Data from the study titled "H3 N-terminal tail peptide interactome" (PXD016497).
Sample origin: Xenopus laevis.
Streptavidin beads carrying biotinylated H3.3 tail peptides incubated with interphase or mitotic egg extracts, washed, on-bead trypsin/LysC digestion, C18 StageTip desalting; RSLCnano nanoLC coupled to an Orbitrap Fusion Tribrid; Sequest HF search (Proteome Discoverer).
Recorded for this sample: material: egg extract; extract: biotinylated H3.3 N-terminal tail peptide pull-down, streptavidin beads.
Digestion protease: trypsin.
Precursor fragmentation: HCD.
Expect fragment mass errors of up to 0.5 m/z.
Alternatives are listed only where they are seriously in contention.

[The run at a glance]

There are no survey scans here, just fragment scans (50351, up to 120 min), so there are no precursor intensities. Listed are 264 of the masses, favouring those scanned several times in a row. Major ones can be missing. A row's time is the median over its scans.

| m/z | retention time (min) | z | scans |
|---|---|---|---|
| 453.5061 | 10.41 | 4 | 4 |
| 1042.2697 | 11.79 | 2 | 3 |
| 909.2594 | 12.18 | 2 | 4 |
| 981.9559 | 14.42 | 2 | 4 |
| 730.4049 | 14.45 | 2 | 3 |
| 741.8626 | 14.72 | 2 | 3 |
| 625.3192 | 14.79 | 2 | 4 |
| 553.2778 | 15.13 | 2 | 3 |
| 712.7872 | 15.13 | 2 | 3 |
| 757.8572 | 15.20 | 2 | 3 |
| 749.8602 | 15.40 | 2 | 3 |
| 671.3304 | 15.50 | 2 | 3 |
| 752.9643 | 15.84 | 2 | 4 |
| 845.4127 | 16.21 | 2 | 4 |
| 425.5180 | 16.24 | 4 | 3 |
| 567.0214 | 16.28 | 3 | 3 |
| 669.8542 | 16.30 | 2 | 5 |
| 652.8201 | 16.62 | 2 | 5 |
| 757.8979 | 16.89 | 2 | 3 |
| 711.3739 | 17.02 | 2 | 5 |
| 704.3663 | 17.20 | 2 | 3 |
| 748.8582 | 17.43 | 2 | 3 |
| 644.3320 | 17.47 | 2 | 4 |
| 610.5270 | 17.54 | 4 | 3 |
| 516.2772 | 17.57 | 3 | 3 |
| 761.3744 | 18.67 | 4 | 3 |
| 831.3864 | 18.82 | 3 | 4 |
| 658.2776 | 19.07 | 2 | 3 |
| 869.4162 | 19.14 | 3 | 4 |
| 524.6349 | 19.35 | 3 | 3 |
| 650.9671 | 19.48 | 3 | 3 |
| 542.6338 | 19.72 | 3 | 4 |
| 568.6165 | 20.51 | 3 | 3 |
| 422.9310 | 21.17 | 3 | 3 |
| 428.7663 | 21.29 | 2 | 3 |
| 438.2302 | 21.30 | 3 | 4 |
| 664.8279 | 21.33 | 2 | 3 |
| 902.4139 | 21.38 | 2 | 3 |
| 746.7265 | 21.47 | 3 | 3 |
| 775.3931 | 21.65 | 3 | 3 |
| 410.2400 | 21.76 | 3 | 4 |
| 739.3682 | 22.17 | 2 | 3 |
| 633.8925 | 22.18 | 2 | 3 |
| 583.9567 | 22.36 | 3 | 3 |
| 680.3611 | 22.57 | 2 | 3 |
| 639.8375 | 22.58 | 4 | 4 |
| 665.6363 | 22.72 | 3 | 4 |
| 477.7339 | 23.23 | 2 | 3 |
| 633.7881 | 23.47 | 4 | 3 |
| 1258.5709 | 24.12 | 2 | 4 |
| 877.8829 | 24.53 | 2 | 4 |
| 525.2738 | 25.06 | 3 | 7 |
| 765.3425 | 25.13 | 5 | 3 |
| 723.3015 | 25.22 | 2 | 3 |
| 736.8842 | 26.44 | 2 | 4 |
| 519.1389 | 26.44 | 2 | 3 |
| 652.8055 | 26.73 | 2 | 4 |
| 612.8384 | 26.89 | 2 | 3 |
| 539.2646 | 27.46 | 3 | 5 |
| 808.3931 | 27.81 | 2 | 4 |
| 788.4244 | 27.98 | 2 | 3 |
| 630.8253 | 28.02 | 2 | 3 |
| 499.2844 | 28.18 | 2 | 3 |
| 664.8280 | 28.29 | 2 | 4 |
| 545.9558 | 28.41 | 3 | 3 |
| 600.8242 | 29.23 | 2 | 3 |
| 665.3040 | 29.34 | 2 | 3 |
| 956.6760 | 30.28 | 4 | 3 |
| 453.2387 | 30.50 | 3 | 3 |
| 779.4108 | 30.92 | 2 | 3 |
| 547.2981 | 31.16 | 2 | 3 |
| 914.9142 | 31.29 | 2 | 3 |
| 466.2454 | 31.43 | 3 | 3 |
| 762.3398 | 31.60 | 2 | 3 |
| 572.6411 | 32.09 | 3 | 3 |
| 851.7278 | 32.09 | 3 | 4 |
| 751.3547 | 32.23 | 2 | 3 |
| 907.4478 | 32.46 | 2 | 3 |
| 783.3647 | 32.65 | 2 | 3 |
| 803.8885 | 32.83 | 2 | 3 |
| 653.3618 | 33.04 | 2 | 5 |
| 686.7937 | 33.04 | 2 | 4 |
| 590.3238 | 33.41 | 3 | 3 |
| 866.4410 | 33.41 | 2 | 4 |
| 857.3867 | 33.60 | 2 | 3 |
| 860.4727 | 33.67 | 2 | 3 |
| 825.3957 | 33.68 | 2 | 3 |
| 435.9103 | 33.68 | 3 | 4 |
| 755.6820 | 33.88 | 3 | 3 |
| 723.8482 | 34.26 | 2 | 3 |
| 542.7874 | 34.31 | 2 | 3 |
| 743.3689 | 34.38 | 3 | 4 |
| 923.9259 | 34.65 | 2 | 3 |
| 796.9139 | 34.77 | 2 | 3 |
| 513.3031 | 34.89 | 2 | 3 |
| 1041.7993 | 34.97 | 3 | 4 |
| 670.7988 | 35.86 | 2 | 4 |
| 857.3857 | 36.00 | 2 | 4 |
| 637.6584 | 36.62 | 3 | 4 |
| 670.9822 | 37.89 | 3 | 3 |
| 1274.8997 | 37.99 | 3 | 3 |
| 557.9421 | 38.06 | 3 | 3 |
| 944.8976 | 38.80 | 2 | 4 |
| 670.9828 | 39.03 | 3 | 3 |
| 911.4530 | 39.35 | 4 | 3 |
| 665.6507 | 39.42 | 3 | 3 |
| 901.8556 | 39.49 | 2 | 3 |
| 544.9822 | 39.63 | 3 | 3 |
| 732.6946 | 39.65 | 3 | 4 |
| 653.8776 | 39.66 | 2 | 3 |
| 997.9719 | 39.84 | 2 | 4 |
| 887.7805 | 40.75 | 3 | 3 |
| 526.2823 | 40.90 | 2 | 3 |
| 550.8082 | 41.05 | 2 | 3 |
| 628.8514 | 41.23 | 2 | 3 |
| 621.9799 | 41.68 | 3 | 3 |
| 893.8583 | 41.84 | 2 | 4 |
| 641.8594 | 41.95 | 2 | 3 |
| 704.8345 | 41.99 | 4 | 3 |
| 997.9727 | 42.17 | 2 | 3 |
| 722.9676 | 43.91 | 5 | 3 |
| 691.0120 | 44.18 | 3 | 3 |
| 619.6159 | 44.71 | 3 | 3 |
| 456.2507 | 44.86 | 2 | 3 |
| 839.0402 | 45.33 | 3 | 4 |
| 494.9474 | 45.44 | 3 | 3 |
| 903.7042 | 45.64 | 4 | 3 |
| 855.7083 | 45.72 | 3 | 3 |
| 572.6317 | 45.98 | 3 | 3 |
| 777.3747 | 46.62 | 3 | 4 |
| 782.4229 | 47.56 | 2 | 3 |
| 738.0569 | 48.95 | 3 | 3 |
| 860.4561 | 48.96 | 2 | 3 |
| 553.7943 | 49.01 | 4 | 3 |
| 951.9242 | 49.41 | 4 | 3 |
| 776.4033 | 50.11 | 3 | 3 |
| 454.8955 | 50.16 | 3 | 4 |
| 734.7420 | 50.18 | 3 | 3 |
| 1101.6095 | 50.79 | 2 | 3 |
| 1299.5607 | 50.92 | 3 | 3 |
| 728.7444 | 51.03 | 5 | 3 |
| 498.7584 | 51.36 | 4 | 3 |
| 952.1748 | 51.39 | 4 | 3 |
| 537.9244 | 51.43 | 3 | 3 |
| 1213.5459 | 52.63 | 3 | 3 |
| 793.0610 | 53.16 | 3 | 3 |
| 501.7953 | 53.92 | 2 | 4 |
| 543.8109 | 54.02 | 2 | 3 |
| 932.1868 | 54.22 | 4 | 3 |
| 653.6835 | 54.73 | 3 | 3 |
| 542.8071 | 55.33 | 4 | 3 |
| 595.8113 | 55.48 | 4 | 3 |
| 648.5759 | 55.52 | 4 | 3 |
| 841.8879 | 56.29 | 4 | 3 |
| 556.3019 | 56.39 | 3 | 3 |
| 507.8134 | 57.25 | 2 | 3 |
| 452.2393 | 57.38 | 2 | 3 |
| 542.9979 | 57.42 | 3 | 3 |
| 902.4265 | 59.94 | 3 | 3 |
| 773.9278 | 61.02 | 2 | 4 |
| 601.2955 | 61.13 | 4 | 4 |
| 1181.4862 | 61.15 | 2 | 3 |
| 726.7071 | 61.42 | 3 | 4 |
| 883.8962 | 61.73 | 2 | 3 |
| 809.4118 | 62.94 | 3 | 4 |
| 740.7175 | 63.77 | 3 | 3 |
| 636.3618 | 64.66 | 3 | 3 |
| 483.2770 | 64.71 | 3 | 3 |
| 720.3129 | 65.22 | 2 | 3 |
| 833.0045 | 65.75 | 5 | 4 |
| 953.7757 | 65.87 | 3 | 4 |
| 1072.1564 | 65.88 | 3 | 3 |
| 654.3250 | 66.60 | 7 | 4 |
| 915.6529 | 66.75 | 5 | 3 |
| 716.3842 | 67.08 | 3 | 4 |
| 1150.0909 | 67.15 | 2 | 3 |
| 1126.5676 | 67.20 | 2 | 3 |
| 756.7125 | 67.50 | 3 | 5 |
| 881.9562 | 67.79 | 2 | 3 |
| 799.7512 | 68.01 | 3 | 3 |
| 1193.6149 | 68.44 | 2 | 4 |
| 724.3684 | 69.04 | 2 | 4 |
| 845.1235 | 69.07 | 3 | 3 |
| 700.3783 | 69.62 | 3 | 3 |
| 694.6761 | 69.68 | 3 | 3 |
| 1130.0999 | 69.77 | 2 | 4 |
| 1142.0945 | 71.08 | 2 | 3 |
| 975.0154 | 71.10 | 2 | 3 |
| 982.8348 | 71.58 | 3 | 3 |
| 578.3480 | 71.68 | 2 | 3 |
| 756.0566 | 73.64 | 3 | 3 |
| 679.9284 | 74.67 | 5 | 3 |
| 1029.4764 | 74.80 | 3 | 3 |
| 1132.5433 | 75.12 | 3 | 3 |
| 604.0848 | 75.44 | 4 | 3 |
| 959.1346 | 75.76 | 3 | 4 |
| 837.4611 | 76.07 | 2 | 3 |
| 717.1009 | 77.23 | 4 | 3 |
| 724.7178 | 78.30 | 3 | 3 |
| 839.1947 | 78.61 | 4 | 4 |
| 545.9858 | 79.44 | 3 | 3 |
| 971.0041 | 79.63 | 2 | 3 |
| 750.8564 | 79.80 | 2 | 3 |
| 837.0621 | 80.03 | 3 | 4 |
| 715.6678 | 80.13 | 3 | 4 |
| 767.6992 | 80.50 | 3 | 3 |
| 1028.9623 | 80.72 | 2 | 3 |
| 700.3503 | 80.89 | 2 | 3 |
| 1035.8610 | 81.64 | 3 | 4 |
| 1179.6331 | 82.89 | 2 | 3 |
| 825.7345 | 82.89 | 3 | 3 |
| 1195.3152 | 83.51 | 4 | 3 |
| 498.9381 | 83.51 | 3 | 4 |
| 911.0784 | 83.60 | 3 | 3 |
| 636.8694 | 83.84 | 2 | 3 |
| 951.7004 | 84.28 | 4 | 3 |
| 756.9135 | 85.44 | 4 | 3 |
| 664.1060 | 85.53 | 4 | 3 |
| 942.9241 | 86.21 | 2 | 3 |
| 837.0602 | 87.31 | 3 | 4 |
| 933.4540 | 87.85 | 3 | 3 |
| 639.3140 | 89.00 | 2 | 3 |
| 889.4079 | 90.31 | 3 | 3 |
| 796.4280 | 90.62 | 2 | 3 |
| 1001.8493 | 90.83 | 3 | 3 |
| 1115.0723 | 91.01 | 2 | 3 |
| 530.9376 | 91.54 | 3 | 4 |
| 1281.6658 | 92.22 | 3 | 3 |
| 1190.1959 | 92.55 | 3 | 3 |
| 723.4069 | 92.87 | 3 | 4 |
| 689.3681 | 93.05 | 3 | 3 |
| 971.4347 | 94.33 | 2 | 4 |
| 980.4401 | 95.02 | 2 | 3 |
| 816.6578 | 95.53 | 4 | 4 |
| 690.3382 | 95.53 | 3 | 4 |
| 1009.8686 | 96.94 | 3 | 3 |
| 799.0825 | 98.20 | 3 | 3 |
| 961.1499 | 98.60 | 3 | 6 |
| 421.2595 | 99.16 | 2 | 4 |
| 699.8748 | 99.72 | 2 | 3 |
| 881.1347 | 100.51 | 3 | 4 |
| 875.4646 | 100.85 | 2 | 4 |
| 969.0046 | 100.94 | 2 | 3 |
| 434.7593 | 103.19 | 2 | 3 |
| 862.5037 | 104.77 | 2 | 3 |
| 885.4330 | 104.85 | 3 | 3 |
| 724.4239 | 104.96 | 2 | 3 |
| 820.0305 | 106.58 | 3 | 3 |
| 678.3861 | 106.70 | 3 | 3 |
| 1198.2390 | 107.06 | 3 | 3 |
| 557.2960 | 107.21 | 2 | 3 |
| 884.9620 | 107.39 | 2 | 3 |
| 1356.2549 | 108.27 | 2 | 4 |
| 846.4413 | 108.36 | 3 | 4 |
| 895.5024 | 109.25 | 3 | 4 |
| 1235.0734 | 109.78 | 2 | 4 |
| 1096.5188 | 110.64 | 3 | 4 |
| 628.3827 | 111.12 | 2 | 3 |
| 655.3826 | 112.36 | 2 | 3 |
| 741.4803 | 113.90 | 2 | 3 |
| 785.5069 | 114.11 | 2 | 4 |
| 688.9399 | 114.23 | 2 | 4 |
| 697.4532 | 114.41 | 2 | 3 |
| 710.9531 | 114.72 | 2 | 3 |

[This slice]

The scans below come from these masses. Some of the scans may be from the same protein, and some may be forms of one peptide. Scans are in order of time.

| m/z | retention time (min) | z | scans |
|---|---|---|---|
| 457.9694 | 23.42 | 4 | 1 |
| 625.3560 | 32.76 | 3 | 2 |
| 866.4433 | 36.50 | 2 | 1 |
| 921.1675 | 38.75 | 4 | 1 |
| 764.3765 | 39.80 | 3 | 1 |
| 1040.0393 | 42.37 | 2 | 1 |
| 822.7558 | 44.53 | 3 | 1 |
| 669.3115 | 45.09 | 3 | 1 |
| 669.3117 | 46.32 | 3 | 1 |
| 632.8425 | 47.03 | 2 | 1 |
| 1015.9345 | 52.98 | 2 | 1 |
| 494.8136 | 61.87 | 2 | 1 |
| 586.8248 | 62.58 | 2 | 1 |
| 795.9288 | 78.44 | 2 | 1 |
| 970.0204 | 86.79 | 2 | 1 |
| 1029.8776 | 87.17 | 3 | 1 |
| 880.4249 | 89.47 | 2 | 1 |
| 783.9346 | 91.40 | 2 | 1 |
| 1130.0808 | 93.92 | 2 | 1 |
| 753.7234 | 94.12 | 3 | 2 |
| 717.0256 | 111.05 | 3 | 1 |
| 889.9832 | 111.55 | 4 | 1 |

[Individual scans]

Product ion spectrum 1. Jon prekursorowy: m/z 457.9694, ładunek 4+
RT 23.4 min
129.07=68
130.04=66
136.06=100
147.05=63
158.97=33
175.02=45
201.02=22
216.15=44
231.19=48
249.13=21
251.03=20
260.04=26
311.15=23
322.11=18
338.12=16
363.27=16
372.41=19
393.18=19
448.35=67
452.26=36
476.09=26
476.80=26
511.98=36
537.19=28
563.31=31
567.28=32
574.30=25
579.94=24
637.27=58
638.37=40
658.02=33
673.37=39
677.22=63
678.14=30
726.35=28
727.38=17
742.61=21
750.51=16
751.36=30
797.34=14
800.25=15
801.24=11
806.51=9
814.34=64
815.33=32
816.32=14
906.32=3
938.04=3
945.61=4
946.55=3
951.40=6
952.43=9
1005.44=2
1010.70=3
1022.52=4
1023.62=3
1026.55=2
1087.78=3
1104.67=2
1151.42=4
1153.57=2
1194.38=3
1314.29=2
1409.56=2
What each peak is: none
Top candidate: unidentified

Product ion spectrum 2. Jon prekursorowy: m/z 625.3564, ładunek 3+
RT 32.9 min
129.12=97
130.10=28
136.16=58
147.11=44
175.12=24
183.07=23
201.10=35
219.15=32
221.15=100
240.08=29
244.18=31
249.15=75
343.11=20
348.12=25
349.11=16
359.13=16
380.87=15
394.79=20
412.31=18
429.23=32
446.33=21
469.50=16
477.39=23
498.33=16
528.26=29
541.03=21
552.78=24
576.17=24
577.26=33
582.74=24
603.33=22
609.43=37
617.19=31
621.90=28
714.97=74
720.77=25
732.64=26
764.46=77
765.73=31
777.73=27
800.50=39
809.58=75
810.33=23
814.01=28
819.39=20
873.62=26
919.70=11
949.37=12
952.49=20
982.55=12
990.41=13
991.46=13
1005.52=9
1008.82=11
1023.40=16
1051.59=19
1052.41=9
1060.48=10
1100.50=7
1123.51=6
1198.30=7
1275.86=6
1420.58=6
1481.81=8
What each peak is: none
Top candidate: no reliable match

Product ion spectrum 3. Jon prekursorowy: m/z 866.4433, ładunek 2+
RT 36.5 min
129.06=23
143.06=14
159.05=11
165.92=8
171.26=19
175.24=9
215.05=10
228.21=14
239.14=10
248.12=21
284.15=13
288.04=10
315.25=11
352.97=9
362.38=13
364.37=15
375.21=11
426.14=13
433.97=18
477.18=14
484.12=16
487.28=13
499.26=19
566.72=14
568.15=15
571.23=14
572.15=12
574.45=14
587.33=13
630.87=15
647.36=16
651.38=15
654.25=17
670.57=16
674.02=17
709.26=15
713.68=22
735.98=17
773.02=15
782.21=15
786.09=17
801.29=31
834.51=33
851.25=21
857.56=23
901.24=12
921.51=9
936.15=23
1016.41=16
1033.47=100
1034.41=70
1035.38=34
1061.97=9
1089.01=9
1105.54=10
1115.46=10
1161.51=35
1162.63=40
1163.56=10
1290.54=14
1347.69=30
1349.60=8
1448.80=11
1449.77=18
What each peak is:
y2 +TK 248.12
y4 +ND 477.18
y10 1033.47
y12 +GA 1161.51
y13 +E 1290.54
y14 +G 1347.69
y15 +T 1448.80
b2 +VA 171.26
b3 +I 284.15
b6 +TGE 571.23
y1-H2O 129.06
y10-NH3 1016.41
a2 143.06
p-H2O^2 857.56
y10 isotope 1034.41
Top candidate: VAITGEGAPSTSLANDTK
P(correct): 0.99
Protein: Protein PRRC2B isoform X1 (prrc2b.S, A0A8J0TPU3)

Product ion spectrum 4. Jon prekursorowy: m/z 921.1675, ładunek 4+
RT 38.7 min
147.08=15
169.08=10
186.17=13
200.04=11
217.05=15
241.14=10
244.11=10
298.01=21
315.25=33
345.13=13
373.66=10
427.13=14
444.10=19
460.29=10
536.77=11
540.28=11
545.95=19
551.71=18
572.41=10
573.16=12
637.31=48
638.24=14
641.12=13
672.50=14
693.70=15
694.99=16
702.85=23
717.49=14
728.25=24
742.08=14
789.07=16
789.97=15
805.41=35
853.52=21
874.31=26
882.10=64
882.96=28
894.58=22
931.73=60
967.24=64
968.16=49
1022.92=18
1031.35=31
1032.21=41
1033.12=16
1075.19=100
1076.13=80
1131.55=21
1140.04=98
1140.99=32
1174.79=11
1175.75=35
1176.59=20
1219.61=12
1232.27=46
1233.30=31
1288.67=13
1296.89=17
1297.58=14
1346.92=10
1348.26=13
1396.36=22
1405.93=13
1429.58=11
What each peak is:
y1 +K 147.08
y3 +PA 315.25
y5 +PQ 540.28
y6 +P 637.31
y8 +PA 805.41
y13 1429.58
y14^2 +F 789.07
y15^2 +E 853.52
y16^2 +G 882.10
y17^2 +V 931.73
y18^2 +A 967.24
y19^2 +E 1031.35
y20^2 +S 1075.19
y21^2 +E 1140.04
y23^2 +NA 1232.27
y24^2 +E 1296.89
b2 +QG 186.17
b4 +EE 444.10
b8^2 373.66
b9 +Q 874.31
y2-H2O 200.04
b2-NH3 169.08
b4-NH3 427.13
b8-H2O 728.25
y6 isotope 638.24
Top candidate: QGEESGSAQDTENAESEAVGEFHEEKTPAPPQPAK
P(correct): 0.99
Protein: LOC446286 protein (mtdh.S, Q4QR19)

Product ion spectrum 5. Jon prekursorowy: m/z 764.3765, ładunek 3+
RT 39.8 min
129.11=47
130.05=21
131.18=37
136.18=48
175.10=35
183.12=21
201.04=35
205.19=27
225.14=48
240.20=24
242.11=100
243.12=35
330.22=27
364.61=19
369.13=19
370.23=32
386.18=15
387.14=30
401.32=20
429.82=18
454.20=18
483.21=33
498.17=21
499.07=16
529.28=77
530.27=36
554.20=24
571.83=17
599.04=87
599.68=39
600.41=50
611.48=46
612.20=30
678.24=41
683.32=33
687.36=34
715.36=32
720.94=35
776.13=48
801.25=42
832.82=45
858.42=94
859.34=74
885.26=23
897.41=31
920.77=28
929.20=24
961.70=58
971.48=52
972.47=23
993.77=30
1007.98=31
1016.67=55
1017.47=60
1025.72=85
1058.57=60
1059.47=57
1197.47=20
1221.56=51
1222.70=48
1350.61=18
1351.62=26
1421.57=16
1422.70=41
What each peak is:
y1 +R 175.10
y4 +PKE 529.28
y5 +A 600.41
y6 +S 687.36
y7 +N 801.25
y7^2 401.32
y8 +G 858.42
y8^2 429.82
y9 +L 971.48
y10 +S 1058.57
y11 +Y 1221.56
y11^2 611.48
y12 +E 1350.61
y13 +A 1421.57
y14^2 +E 776.13
y15^2 +L 832.82
y16^2 +E 897.41
y17^2 +E 961.70
y18^2 +Q 1025.72
b2 +IQ 242.11
b3 +Q 370.23
imm(Y) 136.18
y4 isotope 530.27
y9 isotope 972.47
y11 isotope 1222.70
Top candidate: IQQEELEAEYSLGNSAPKER
P(correct): 0.99
Protein: Bystin (XELAEV_18014885mg, A0A974HVV3)

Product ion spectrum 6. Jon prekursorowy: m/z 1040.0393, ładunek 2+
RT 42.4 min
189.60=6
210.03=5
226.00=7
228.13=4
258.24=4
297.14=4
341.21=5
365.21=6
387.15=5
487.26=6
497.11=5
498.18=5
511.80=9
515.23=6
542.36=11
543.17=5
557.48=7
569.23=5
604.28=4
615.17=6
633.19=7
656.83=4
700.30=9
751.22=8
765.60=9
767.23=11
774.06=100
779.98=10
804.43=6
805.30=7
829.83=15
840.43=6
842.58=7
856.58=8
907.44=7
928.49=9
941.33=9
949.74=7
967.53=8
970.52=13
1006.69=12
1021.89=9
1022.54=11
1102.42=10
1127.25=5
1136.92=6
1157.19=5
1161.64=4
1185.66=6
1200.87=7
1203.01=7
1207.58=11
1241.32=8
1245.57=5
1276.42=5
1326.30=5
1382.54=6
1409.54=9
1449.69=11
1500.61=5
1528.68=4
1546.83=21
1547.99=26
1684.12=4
What each peak is:
y5 542.36
y7 +PQ 767.23
y9 +SL 967.53
y13 1449.69
y14 +P 1546.83
y14^2 774.06
b14 1409.54
y2-NH3 258.24
y11-NH3 1207.58
y14-H2O 1528.68
b6-H2O 515.23
y5 isotope 543.17
Top candidate: SSSVTAPPQQESLPQPGLQK
P(correct): 0.90
Protein: Protein PRRC2B isoform X1 (prrc2b.S, A0A8J0TPU3)

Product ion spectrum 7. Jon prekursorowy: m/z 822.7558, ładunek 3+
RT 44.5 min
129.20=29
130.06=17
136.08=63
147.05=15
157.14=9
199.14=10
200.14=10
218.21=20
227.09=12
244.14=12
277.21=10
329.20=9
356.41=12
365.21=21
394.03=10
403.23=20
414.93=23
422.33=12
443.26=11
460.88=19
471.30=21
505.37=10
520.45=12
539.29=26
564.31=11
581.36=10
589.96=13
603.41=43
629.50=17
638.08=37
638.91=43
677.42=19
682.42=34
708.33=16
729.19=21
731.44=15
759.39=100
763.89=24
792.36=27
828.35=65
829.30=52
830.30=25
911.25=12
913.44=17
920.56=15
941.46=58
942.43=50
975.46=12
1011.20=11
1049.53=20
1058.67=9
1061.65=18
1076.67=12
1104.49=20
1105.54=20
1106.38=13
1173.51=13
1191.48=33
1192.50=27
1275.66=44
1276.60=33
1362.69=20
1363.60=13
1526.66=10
What each peak is:
y1 +K 147.05
y2 +A 218.21
y4 +GQ 403.23
y7 +FEI 792.36
y8 +K 920.56
y8^2 460.88
y9 +E 1049.53
y10^2 +E 589.96
y11 +P 1275.66
y11^2 638.08
y12 +S 1362.69
y19^2 1061.65
b7 729.19
b7^2 365.21
b8 +V 828.35
b8^2 414.93
b9 +I 941.46
b9^2 471.30
b10 +Y 1104.49
b11 +S 1191.48
b16^2 911.25
y11-H2O^2 629.50
b5-H2O 539.29
b11-H2O 1173.51
a9 913.44
imm(Y) 136.08
b11 isotope 1192.50
y11 isotope 1276.60
y12 isotope 1363.60
Top candidate: TSRPDTAVIYSPEEKFEIGQAK
P(correct): 0.99
Protein: transketolase (tktl2.L, Q9I8J7)

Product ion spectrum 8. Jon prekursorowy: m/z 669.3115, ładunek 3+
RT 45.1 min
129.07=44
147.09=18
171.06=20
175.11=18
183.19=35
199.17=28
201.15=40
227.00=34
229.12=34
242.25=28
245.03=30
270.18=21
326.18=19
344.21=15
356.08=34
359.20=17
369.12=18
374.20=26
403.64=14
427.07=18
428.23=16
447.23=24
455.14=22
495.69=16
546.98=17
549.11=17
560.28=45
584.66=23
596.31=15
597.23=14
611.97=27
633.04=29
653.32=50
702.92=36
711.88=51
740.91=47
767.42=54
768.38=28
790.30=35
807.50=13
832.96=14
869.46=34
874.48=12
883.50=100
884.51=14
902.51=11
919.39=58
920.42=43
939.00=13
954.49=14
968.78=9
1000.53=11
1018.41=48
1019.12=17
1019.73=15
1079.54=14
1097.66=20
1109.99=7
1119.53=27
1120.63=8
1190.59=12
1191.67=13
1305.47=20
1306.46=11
What each peak is:
y1 +R 175.11
y4 +GKS 447.23
y5 +I 560.28
y7 +DD 790.30
y8 +E 919.39
y9 +V 1018.41
y10 +T 1119.53
y11 +A 1190.59
y12 +D 1305.47
y12^2 653.32
y13^2 +V 702.92
y14^2 +E 767.42
y17^2 +DEV 939.00
b2 +ED 245.03
b2-H2O 227.00
b3-H2O 356.08
b4-H2O 455.14
b3 or y10^3 374.20
y8 isotope 920.42
y10 isotope 1120.63
y12 isotope 1306.46
Top candidate: EDEVEVDATVEDDIGKSR
P(correct): 0.99
Protein: Endoplasmin (XELAEV_18017384mg, A0A974DD77)

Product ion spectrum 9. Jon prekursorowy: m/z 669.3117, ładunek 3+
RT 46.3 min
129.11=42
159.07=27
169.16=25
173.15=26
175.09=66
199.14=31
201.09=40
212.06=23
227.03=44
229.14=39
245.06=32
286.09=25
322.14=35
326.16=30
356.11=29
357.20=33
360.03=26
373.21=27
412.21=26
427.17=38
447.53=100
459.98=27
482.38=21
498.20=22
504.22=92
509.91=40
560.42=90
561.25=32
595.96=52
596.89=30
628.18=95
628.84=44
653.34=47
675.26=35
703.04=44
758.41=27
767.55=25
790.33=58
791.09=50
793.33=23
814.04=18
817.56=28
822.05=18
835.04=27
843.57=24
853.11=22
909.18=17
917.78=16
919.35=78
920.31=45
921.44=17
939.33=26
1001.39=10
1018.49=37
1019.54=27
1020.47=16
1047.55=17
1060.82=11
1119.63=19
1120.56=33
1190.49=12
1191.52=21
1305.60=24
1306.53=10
Same precursor as scan 8. Shared peaks include scan 8's y9, y10, y11, y12, y12^2, y13^2, y14^2 and y17^2.
What each peak is:
y1 +R 175.09
y4 +GKS 447.53
y6 +DI 675.26
y7 +D 790.33
y8 +E 919.35
y9 +V 1018.49
y9^2 509.91
y10 +T 1119.63
y11 +A 1190.49
y11^2 595.96
y12 +D 1305.60
y12^2 653.34
y13^2 +V 703.04
y14^2 +E 767.55
y17^2 +DEV 939.33
b2 +ED 245.06
y3-NH3 373.21
y14-H2O^2 758.41
b2-H2O 227.03
b3-H2O 356.11
y5 or y10^2 560.42
y8 isotope 920.31
y9 isotope 1019.54
y12 isotope 1306.53
Top candidate: EDEVEVDATVEDDIGKSR
P(correct): 0.99
Protein: Endoplasmin (XELAEV_18017384mg, A0A974DD77)

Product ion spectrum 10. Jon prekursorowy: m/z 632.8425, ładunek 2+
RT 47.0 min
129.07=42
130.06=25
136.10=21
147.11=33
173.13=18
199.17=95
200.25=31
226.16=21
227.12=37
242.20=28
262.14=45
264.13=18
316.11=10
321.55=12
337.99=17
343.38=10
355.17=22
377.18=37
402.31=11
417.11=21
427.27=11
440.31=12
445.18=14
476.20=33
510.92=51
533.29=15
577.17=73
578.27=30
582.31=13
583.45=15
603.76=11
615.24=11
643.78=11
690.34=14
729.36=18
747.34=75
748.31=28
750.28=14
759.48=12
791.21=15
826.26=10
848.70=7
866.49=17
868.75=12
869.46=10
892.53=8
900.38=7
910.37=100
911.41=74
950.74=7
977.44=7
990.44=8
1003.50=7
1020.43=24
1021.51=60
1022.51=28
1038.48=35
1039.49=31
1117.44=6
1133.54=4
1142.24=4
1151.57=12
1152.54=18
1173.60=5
What each peak is:
y1 +K 147.11
y2 +D 262.14
y3 +D 377.18
y4 +V 476.20
y5 +T 577.17
y6 +I 690.34
y7 +G 747.34
y8 +Y 910.37
y9 +Q 1038.48
y10 +L 1151.57
b2 +IL 227.12
b3 +Q 355.17
b9 1003.50
y1-H2O 129.07
y7-H2O 729.36
y9-H2O 1020.43
y10-H2O 1133.54
a2 199.17
imm(Y) 136.10
y5 isotope 578.27
y7 isotope 748.31
y8 isotope 911.41
Top candidate: ILQYGITVDDK
P(correct): 0.99
Protein: Importin-9 (ipo9.S, A0A1L8H7C4)

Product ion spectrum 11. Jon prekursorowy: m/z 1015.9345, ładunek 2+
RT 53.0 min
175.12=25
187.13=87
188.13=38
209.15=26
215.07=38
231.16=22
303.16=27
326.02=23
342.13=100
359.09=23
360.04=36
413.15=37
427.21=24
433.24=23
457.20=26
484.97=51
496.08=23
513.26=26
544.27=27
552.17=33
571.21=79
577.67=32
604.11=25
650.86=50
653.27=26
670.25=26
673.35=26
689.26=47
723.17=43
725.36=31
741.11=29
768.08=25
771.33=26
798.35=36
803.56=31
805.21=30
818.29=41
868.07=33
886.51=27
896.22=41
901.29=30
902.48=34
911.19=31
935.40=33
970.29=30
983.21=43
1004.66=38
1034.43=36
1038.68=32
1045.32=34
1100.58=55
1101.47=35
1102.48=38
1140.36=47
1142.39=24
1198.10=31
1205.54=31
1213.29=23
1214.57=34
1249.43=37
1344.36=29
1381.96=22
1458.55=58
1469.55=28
What each peak is:
y3 +HEG 342.13
y4 +A 413.15
y6 +SA 571.21
y7 +V 670.25
y8 +Q 798.35
y11 +GNM 1100.58
b2 +TL 215.07
b6 689.26
b7 +E 818.29
b10 +LGN 1102.48
y7-NH3 653.27
y10-H2O^2 513.26
b4-H2O 427.21
a2 187.13
y11 isotope 1101.47
Top candidate: TLDDEDELGNMQVSAAHEG
P(correct): 0.99
Protein: Serine/threonine/tyrosine-interacting protein A (styx-a, Q4V7N3) (or a close relative)

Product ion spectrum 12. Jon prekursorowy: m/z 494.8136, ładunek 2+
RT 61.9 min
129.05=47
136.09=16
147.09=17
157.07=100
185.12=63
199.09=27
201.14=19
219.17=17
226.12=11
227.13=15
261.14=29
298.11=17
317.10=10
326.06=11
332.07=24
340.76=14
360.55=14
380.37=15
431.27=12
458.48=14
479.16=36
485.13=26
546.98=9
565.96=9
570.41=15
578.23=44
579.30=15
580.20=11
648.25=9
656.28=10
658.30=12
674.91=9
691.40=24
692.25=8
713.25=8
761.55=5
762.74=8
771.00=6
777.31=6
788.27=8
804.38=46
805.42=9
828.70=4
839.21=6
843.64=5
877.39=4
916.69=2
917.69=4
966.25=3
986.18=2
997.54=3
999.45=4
What each peak is:
y1 +K 147.09
y2 +N 261.14
y3 +A 332.07
y4 +F 479.16
y5 +V 578.23
y6 +I 691.40
y7 +L 804.38
y8 +I 917.69
b2 +AI 185.12
b3 +L 298.11
y1-H2O 129.05
a2 157.07
y5 isotope 579.30
y6 isotope 692.25
y7 isotope 805.42
Top candidate: AILIVFANK
P(correct): 0.99
Protein: ADP-ribosylation factor-like protein 1 (arl1.S, A0A8J0UMR3)

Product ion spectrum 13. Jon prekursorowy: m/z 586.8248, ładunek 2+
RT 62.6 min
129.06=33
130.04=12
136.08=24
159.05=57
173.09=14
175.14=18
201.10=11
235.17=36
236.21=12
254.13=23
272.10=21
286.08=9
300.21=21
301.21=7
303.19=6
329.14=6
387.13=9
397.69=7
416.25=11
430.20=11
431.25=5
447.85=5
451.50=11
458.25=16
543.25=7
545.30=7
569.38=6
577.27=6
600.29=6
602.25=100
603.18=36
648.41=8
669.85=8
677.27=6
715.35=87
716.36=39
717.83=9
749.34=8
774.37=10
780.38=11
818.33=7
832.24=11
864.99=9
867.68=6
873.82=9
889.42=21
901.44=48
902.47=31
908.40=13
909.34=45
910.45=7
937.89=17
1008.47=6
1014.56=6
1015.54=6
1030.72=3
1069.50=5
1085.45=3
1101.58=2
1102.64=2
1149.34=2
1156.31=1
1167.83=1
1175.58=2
What each peak is:
y1 +R 175.14
y2 +Q 303.19
y3 +L 416.25
y4 +E 545.30
y5 +G 602.25
y6 +L 715.35
y7 +W 901.44
y7^2 451.50
y8 +L 1014.56
y9 +S 1101.58
b3 +ASL 272.10
b4 +W 458.25
y2-NH3 286.08
b3-H2O 254.13
a4 430.20
a5 543.25
a6 600.29
y5 isotope 603.18
y6 isotope 716.36
y7 isotope 902.47
Top candidate: ASLWLGELQR
P(correct): 0.99
Protein: Transportin-3 (XELAEV_18020868mg, A0A974D8I7)

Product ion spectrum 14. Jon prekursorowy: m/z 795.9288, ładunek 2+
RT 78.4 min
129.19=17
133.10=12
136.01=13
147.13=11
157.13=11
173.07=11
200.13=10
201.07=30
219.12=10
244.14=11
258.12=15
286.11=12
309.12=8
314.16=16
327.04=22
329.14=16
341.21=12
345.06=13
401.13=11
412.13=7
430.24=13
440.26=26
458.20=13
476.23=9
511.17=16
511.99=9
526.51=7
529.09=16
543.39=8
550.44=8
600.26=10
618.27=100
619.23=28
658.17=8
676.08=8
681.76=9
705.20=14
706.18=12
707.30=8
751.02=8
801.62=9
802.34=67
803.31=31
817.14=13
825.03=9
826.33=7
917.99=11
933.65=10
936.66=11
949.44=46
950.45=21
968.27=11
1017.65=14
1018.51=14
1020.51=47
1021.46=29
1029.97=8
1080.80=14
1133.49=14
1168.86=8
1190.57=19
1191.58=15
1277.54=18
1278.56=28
What each peak is:
y1 +K 147.13
y5 618.27
y6 +S 705.20
y7 +P 802.34
y8 +F 949.44
y9 +A 1020.51
y10 +I 1133.49
y11 +G 1190.57
y12 +S 1277.54
b2 +IS 201.07
b3 +I 314.16
b4 +S 401.13
b5 +G 458.20
y5-H2O 600.26
b5-H2O 440.26
a2 173.07
a3 286.11
a5 430.24
a6 543.39
imm(Y) 136.01
y5 isotope 619.23
y7 isotope 803.31
y8 isotope 950.45
y9 isotope 1021.46
y11 isotope 1191.58
Top candidate: ISISGIAFPSPPNYK
P(correct): 0.99
Protein: transketolase (tktl2.L, Q9I8J7)

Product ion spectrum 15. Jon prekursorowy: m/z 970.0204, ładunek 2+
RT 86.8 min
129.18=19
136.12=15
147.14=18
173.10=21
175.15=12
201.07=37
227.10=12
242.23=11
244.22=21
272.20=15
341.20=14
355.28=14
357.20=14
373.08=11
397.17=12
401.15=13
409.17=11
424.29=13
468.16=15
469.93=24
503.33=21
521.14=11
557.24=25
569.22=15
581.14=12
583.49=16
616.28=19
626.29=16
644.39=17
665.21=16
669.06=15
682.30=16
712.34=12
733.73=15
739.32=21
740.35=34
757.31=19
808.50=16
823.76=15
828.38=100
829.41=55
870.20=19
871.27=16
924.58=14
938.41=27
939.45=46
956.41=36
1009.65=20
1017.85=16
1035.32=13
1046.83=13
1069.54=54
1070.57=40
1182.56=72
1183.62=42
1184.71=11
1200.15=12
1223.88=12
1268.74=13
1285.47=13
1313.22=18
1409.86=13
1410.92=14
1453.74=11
What each peak is:
y1 +K 147.14
y4 +ENL 503.33
y5 +L 616.28
y7 +PD 828.38
y8 +Q 956.41
y9 +L 1069.54
y10 +L 1182.56
y12 +NL 1409.86
b2 +SL 201.07
b3 +A 272.20
b4 +E 401.15
b7 +ENL 757.31
y3-NH3 357.20
y8-H2O 938.41
y8-NH3 939.45
b6-H2O 626.29
b7-H2O 739.32
b7-NH3 740.35
a2 173.10
a3 244.22
a4 373.08
y15^2 or b8 870.20
y7 isotope 829.41
y9 isotope 1070.57
y10 isotope 1183.62
Top candidate: SLAEENLLLQPDLENLK
P(correct): 0.99
Protein: Flj12750-prov protein (vps37b.L, Q8AVK6)

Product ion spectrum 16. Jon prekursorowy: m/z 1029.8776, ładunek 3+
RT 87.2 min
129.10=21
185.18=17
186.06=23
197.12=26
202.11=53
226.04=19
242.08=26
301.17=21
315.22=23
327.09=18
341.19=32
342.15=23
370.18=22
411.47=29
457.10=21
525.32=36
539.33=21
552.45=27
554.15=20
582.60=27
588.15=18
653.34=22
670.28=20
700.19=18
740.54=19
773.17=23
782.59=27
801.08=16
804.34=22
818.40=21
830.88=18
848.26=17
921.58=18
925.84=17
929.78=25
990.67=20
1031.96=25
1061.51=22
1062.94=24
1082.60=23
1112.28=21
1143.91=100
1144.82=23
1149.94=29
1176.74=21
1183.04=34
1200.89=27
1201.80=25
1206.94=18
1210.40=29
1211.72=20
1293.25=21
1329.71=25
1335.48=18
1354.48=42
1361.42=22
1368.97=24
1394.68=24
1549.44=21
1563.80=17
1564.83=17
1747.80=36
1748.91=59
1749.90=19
What each peak is:
y4 525.32
y6 +AG 653.34
y7 +S 740.54
y10 +DQV 1082.60
y14 1563.80
y14^2 782.59
y16 +PS 1747.80
y21^2 1143.91
y22^2 +N 1200.89
b2 +SN 202.11
b3 +V 301.17
b6 +SSL 588.15
b12 1211.72
y1-H2O 129.10
b4-H2O 370.18
y26^3 or y17-H2O^2 929.78
y14 isotope 1564.83
Top candidate: SNVSSLVNPSLLQPSPVWVDQVSAGSYKK with an M+1 precursor
P(correct): 0.90
Protein: Activating signal cointegrator 1 (XELAEV_18018080mg, A0A974DCJ4)

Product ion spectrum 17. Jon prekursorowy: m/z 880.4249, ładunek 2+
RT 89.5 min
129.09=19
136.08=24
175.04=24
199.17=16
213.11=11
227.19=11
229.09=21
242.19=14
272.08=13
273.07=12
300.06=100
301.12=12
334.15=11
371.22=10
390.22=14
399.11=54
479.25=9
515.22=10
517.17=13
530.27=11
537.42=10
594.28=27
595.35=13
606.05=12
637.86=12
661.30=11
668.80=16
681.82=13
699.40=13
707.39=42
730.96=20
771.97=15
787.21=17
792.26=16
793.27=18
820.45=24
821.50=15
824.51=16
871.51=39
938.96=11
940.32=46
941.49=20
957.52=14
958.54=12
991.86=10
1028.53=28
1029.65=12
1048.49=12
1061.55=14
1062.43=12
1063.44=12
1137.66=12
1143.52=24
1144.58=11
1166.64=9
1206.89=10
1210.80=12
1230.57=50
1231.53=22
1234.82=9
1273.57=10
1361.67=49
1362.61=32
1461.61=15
What each peak is:
y1 +R 175.04
y3 +NT 390.22
y5 +GF 594.28
y6 +L 707.39
y7 +L 820.45
y8 +H 957.52
y8^2 479.25
y9 +A 1028.53
y10 +D 1143.52
y11 +S 1230.57
y12 +M 1361.67
y13^2 +V 730.96
b2 +[Acetyl]-AD 229.09
b3 +A 300.06
b4 +V 399.11
b5 +M 530.27
b9 940.32
b11 +LL 1166.64
a3 272.08
a4 371.22
p-H2O^2 871.51
y5 isotope 595.35
y7 isotope 821.50
b9 isotope 941.49
y9 isotope 1029.65
y10 isotope 1144.58
y11 isotope 1231.53
y12 isotope 1362.61
Top candidate: [Acetyl]-ADAVMSDAHLLGFNTR
P(correct): 0.99
Protein: RNA binding protein fox-1 homolog 2 (rbfox2, A4F5G6)

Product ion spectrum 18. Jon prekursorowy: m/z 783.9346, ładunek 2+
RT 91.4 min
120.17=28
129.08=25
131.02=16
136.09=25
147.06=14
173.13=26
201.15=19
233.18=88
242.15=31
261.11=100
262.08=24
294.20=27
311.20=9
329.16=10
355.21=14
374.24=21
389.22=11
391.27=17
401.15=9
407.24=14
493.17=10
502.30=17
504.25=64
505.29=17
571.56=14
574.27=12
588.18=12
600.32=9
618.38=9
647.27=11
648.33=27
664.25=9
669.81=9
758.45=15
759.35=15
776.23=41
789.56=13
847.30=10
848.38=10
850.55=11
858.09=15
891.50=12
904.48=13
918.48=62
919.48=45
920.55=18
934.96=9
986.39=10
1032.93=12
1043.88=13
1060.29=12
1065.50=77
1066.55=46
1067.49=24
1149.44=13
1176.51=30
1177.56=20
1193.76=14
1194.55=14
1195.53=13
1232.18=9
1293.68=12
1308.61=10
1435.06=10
What each peak is: none
Top candidate: no reliable match

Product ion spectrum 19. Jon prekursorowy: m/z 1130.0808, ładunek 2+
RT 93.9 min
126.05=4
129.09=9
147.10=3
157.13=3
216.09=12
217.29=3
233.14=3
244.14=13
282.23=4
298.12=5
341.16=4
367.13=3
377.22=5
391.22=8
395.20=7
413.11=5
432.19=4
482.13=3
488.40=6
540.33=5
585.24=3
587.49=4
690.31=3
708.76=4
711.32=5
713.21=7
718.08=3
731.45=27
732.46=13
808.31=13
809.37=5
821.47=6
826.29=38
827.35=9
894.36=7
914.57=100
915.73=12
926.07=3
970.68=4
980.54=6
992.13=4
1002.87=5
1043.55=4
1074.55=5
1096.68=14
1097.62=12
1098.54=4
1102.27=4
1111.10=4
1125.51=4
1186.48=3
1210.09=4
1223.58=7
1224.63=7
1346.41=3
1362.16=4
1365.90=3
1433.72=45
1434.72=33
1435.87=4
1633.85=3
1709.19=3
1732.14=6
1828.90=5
What each peak is:
y1 +K 147.10
y2 +P 244.14
y3 +F 391.22
y7 731.45
y8 +Y 894.36
y11 +SEL 1223.58
y13 +PI 1433.72
y15 +SI 1633.85
y17^2 +PP 914.57
b2 +SQ 216.09
b4 +TD 432.19
b7 +PPS 713.21
b8 +I 826.29
y1-H2O 129.09
b8-H2O 808.31
y7 isotope 732.46
b8 isotope 827.35
y13 isotope 1434.72
Top candidate: SQTDPPSIPISELYPSGVFPK
P(correct): 0.99
Protein: Methionine aminopeptidase 2 (METAP2, A0A974DBE3)

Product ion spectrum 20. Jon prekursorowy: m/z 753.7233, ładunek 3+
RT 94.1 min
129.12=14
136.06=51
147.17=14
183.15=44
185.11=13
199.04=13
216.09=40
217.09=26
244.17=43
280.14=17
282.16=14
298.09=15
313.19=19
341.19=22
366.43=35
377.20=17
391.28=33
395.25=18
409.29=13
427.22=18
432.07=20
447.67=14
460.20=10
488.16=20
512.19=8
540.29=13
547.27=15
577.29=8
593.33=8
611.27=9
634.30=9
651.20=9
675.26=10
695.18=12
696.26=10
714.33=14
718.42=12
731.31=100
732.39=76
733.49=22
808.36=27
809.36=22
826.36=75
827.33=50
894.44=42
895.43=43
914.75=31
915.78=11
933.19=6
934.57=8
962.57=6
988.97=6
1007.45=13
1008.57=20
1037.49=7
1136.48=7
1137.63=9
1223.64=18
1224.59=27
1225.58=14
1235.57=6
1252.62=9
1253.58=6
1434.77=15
Same neutral mass as scan 19, in a different charge state and at about the same time. Shared peaks include that scan's b8, y1, y2, y3, y7, y8, y11 and y17^2.
What each peak is:
y1 +K 147.17
y2 +P 244.17
y3 +F 391.28
y5 +GV 547.27
y6 +S 634.30
y7 +P 731.31
y7^2 366.43
y8 +Y 894.44
y8^2 447.67
y9 +L 1007.45
y10 +E 1136.48
y11 +S 1223.64
y17^2 914.75
b2 +SQ 216.09
b4 +TD 432.07
b8 826.36
b12 1252.62
b19^2 1008.57
y1-H2O 129.12
y7-NH3 714.33
b2-NH3 199.04
b5-NH3 512.19
b7-H2O 695.18
b8-H2O 808.36
b12-NH3 1235.57
a9 895.43
imm(Y) 136.06
b8 isotope 827.33
b12 isotope 1253.58
Top candidate: SQTDPPSIPISELYPSGVFPK
P(correct): 0.99
Protein: Methionine aminopeptidase 2 (METAP2, A0A974DBE3)

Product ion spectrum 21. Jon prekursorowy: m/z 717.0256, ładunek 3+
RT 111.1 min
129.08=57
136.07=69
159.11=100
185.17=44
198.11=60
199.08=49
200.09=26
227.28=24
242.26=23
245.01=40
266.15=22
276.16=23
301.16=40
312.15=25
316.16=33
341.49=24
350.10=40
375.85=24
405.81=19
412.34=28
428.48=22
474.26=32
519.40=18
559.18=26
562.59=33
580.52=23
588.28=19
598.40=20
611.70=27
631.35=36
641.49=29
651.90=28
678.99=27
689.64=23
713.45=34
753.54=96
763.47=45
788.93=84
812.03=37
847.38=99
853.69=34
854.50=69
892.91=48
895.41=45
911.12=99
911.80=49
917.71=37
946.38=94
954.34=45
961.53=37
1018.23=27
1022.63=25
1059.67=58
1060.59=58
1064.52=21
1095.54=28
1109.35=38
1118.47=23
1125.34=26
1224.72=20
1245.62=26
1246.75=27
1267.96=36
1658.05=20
What each peak is:
y5 631.35
y5^2 316.16
y7 +ES 847.38
y8 +V 946.38
y9 +L 1059.67
y10 +W 1245.62
y12^2 +ME 753.54
y13^2 +A 788.93
y14^2 +E 853.69
y15^2 +D 911.12
b12^2 651.90
y1-H2O 129.08
y11-H2O^2 678.99
b3-H2O 198.11
imm(W) 159.11
Top candidate: GTGLDEAMEWLVESLKSRQ
P(correct): 0.99
Protein: ADP-ribosylation factor-like protein 1 (arl1.S, A0A8J0UMR3)

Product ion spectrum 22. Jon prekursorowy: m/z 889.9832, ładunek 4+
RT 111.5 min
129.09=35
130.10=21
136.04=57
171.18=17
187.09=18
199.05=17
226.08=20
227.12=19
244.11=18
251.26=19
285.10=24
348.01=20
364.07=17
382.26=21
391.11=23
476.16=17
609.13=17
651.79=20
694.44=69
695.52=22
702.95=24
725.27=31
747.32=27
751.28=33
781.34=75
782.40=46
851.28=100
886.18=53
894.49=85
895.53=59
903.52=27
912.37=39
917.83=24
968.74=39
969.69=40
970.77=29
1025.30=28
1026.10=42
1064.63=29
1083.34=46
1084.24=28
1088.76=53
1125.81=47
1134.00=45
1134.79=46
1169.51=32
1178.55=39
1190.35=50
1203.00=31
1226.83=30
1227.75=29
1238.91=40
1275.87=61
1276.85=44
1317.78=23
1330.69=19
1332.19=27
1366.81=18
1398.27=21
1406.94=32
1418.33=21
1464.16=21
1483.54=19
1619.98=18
What each peak is:
y6 694.44
y7 +S 781.34
y7^2 391.11
y8 +L 894.49
y10 +GI 1064.63
y11 +N 1178.55
b2 +[Acetyl]-AH 251.26
b4 +PQ 476.16
b12 1226.83
b18^2 912.37
b20^2 +LL 1025.30
b21^2 +D 1083.34
b22^2 +T 1134.00
b23^2 +L 1190.35
b25^2 +NG 1275.87
b26^2 +I 1332.19
b3 or y6^2 348.01
y6 isotope 695.52
y7 isotope 782.40
y8 isotope 895.53
b12 isotope 1227.75
Top candidate: [Acetyl]-AHPQQGGLPAVQAGLREALLDTLNGILSPGHEVR
P(correct): 0.90
Protein: Importin-9 (ipo9.S, A0A1L8H7C4)

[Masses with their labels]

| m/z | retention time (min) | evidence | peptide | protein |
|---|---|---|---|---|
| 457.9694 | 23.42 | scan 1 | unassigned | - |
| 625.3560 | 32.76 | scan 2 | unassigned | - |
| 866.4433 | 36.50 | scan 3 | VAITGEGAPSTSLANDTK | prrc2b.S |
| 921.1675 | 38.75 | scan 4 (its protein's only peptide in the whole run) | QGEESGSAQDTENAESEAVGEFHEEKTPAPPQPAK | mtdh.S (rests on one peptide) |
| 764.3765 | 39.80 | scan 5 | IQQEELEAEYSLGNSAPKER | Bystin (A0A974HVV3) |
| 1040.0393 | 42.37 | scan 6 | SSSVTAPPQQESLPQPGLQK | prrc2b.S |
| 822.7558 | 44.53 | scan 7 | TSRPDTAVIYSPEEKFEIGQAK | tktl2.L |
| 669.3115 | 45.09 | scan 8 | EDEVEVDATVEDDIGKSR | Endoplasmin (A0A974DD77) |
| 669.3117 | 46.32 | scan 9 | EDEVEVDATVEDDIGKSR | Endoplasmin (A0A974DD77) |
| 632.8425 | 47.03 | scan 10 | ILQYGITVDDK | ipo9.S |
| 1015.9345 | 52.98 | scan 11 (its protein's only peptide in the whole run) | TLDDEDELGNMQVSAAHEG | styx-a (or a close relative) (rests on one peptide) |
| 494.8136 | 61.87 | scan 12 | AILIVFANK | arl1.S |
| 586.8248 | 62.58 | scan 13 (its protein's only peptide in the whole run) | ASLWLGELQR | Transportin-3 (A0A974D8I7) (rests on one peptide) |
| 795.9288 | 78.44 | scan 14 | ISISGIAFPSPPNYK | tktl2.L |
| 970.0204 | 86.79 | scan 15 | SLAEENLLLQPDLENLK | vps37b.L |
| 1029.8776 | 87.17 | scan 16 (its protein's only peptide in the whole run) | SNVSSLVNPSLLQPSPVWVDQVSAGSYKK with an M+1 precursor | Activating signal cointegrator 1 (A0A974DCJ4) (rests on one peptide) |
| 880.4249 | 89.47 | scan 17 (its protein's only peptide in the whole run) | [Acetyl]-ADAVMSDAHLLGFNTR | rbfox2 (rests on one peptide) |
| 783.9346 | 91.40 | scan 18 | unassigned | - |
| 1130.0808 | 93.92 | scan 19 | SQTDPPSIPISELYPSGVFPK | METAP2 |
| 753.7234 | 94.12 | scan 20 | SQTDPPSIPISELYPSGVFPK | METAP2 |
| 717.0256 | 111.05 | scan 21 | GTGLDEAMEWLVESLKSRQ | arl1.S |
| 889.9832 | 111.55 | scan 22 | [Acetyl]-AHPQQGGLPAVQAGLREALLDTLNGILSPGHEVR | ipo9.S |

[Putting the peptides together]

- Scans 3 and 6: 2 peptides of Protein PRRC2B isoform X1 (prrc2b.S, A0A8J0TPU3). These scans cover residues 98-117 and 242-259 of its 2172 residues.
- Scans 7 and 14: 2 peptides of transketolase (tktl2.L, Q9I8J7). These scans cover residues 299-313 and 475-496 of its 625 residues.
- Scans 10 and 22: 2 peptides of Importin-9 (ipo9.S, A0A1L8H7C4). These scans cover residues 2-35 and 860-870 of its 1033 residues.
- Scans 12 and 21: 2 peptides of ADP-ribosylation factor-like protein 1 (arl1.S, A0A8J0UMR3). These scans cover residues 126-134 and 170-188 of its 188 residues.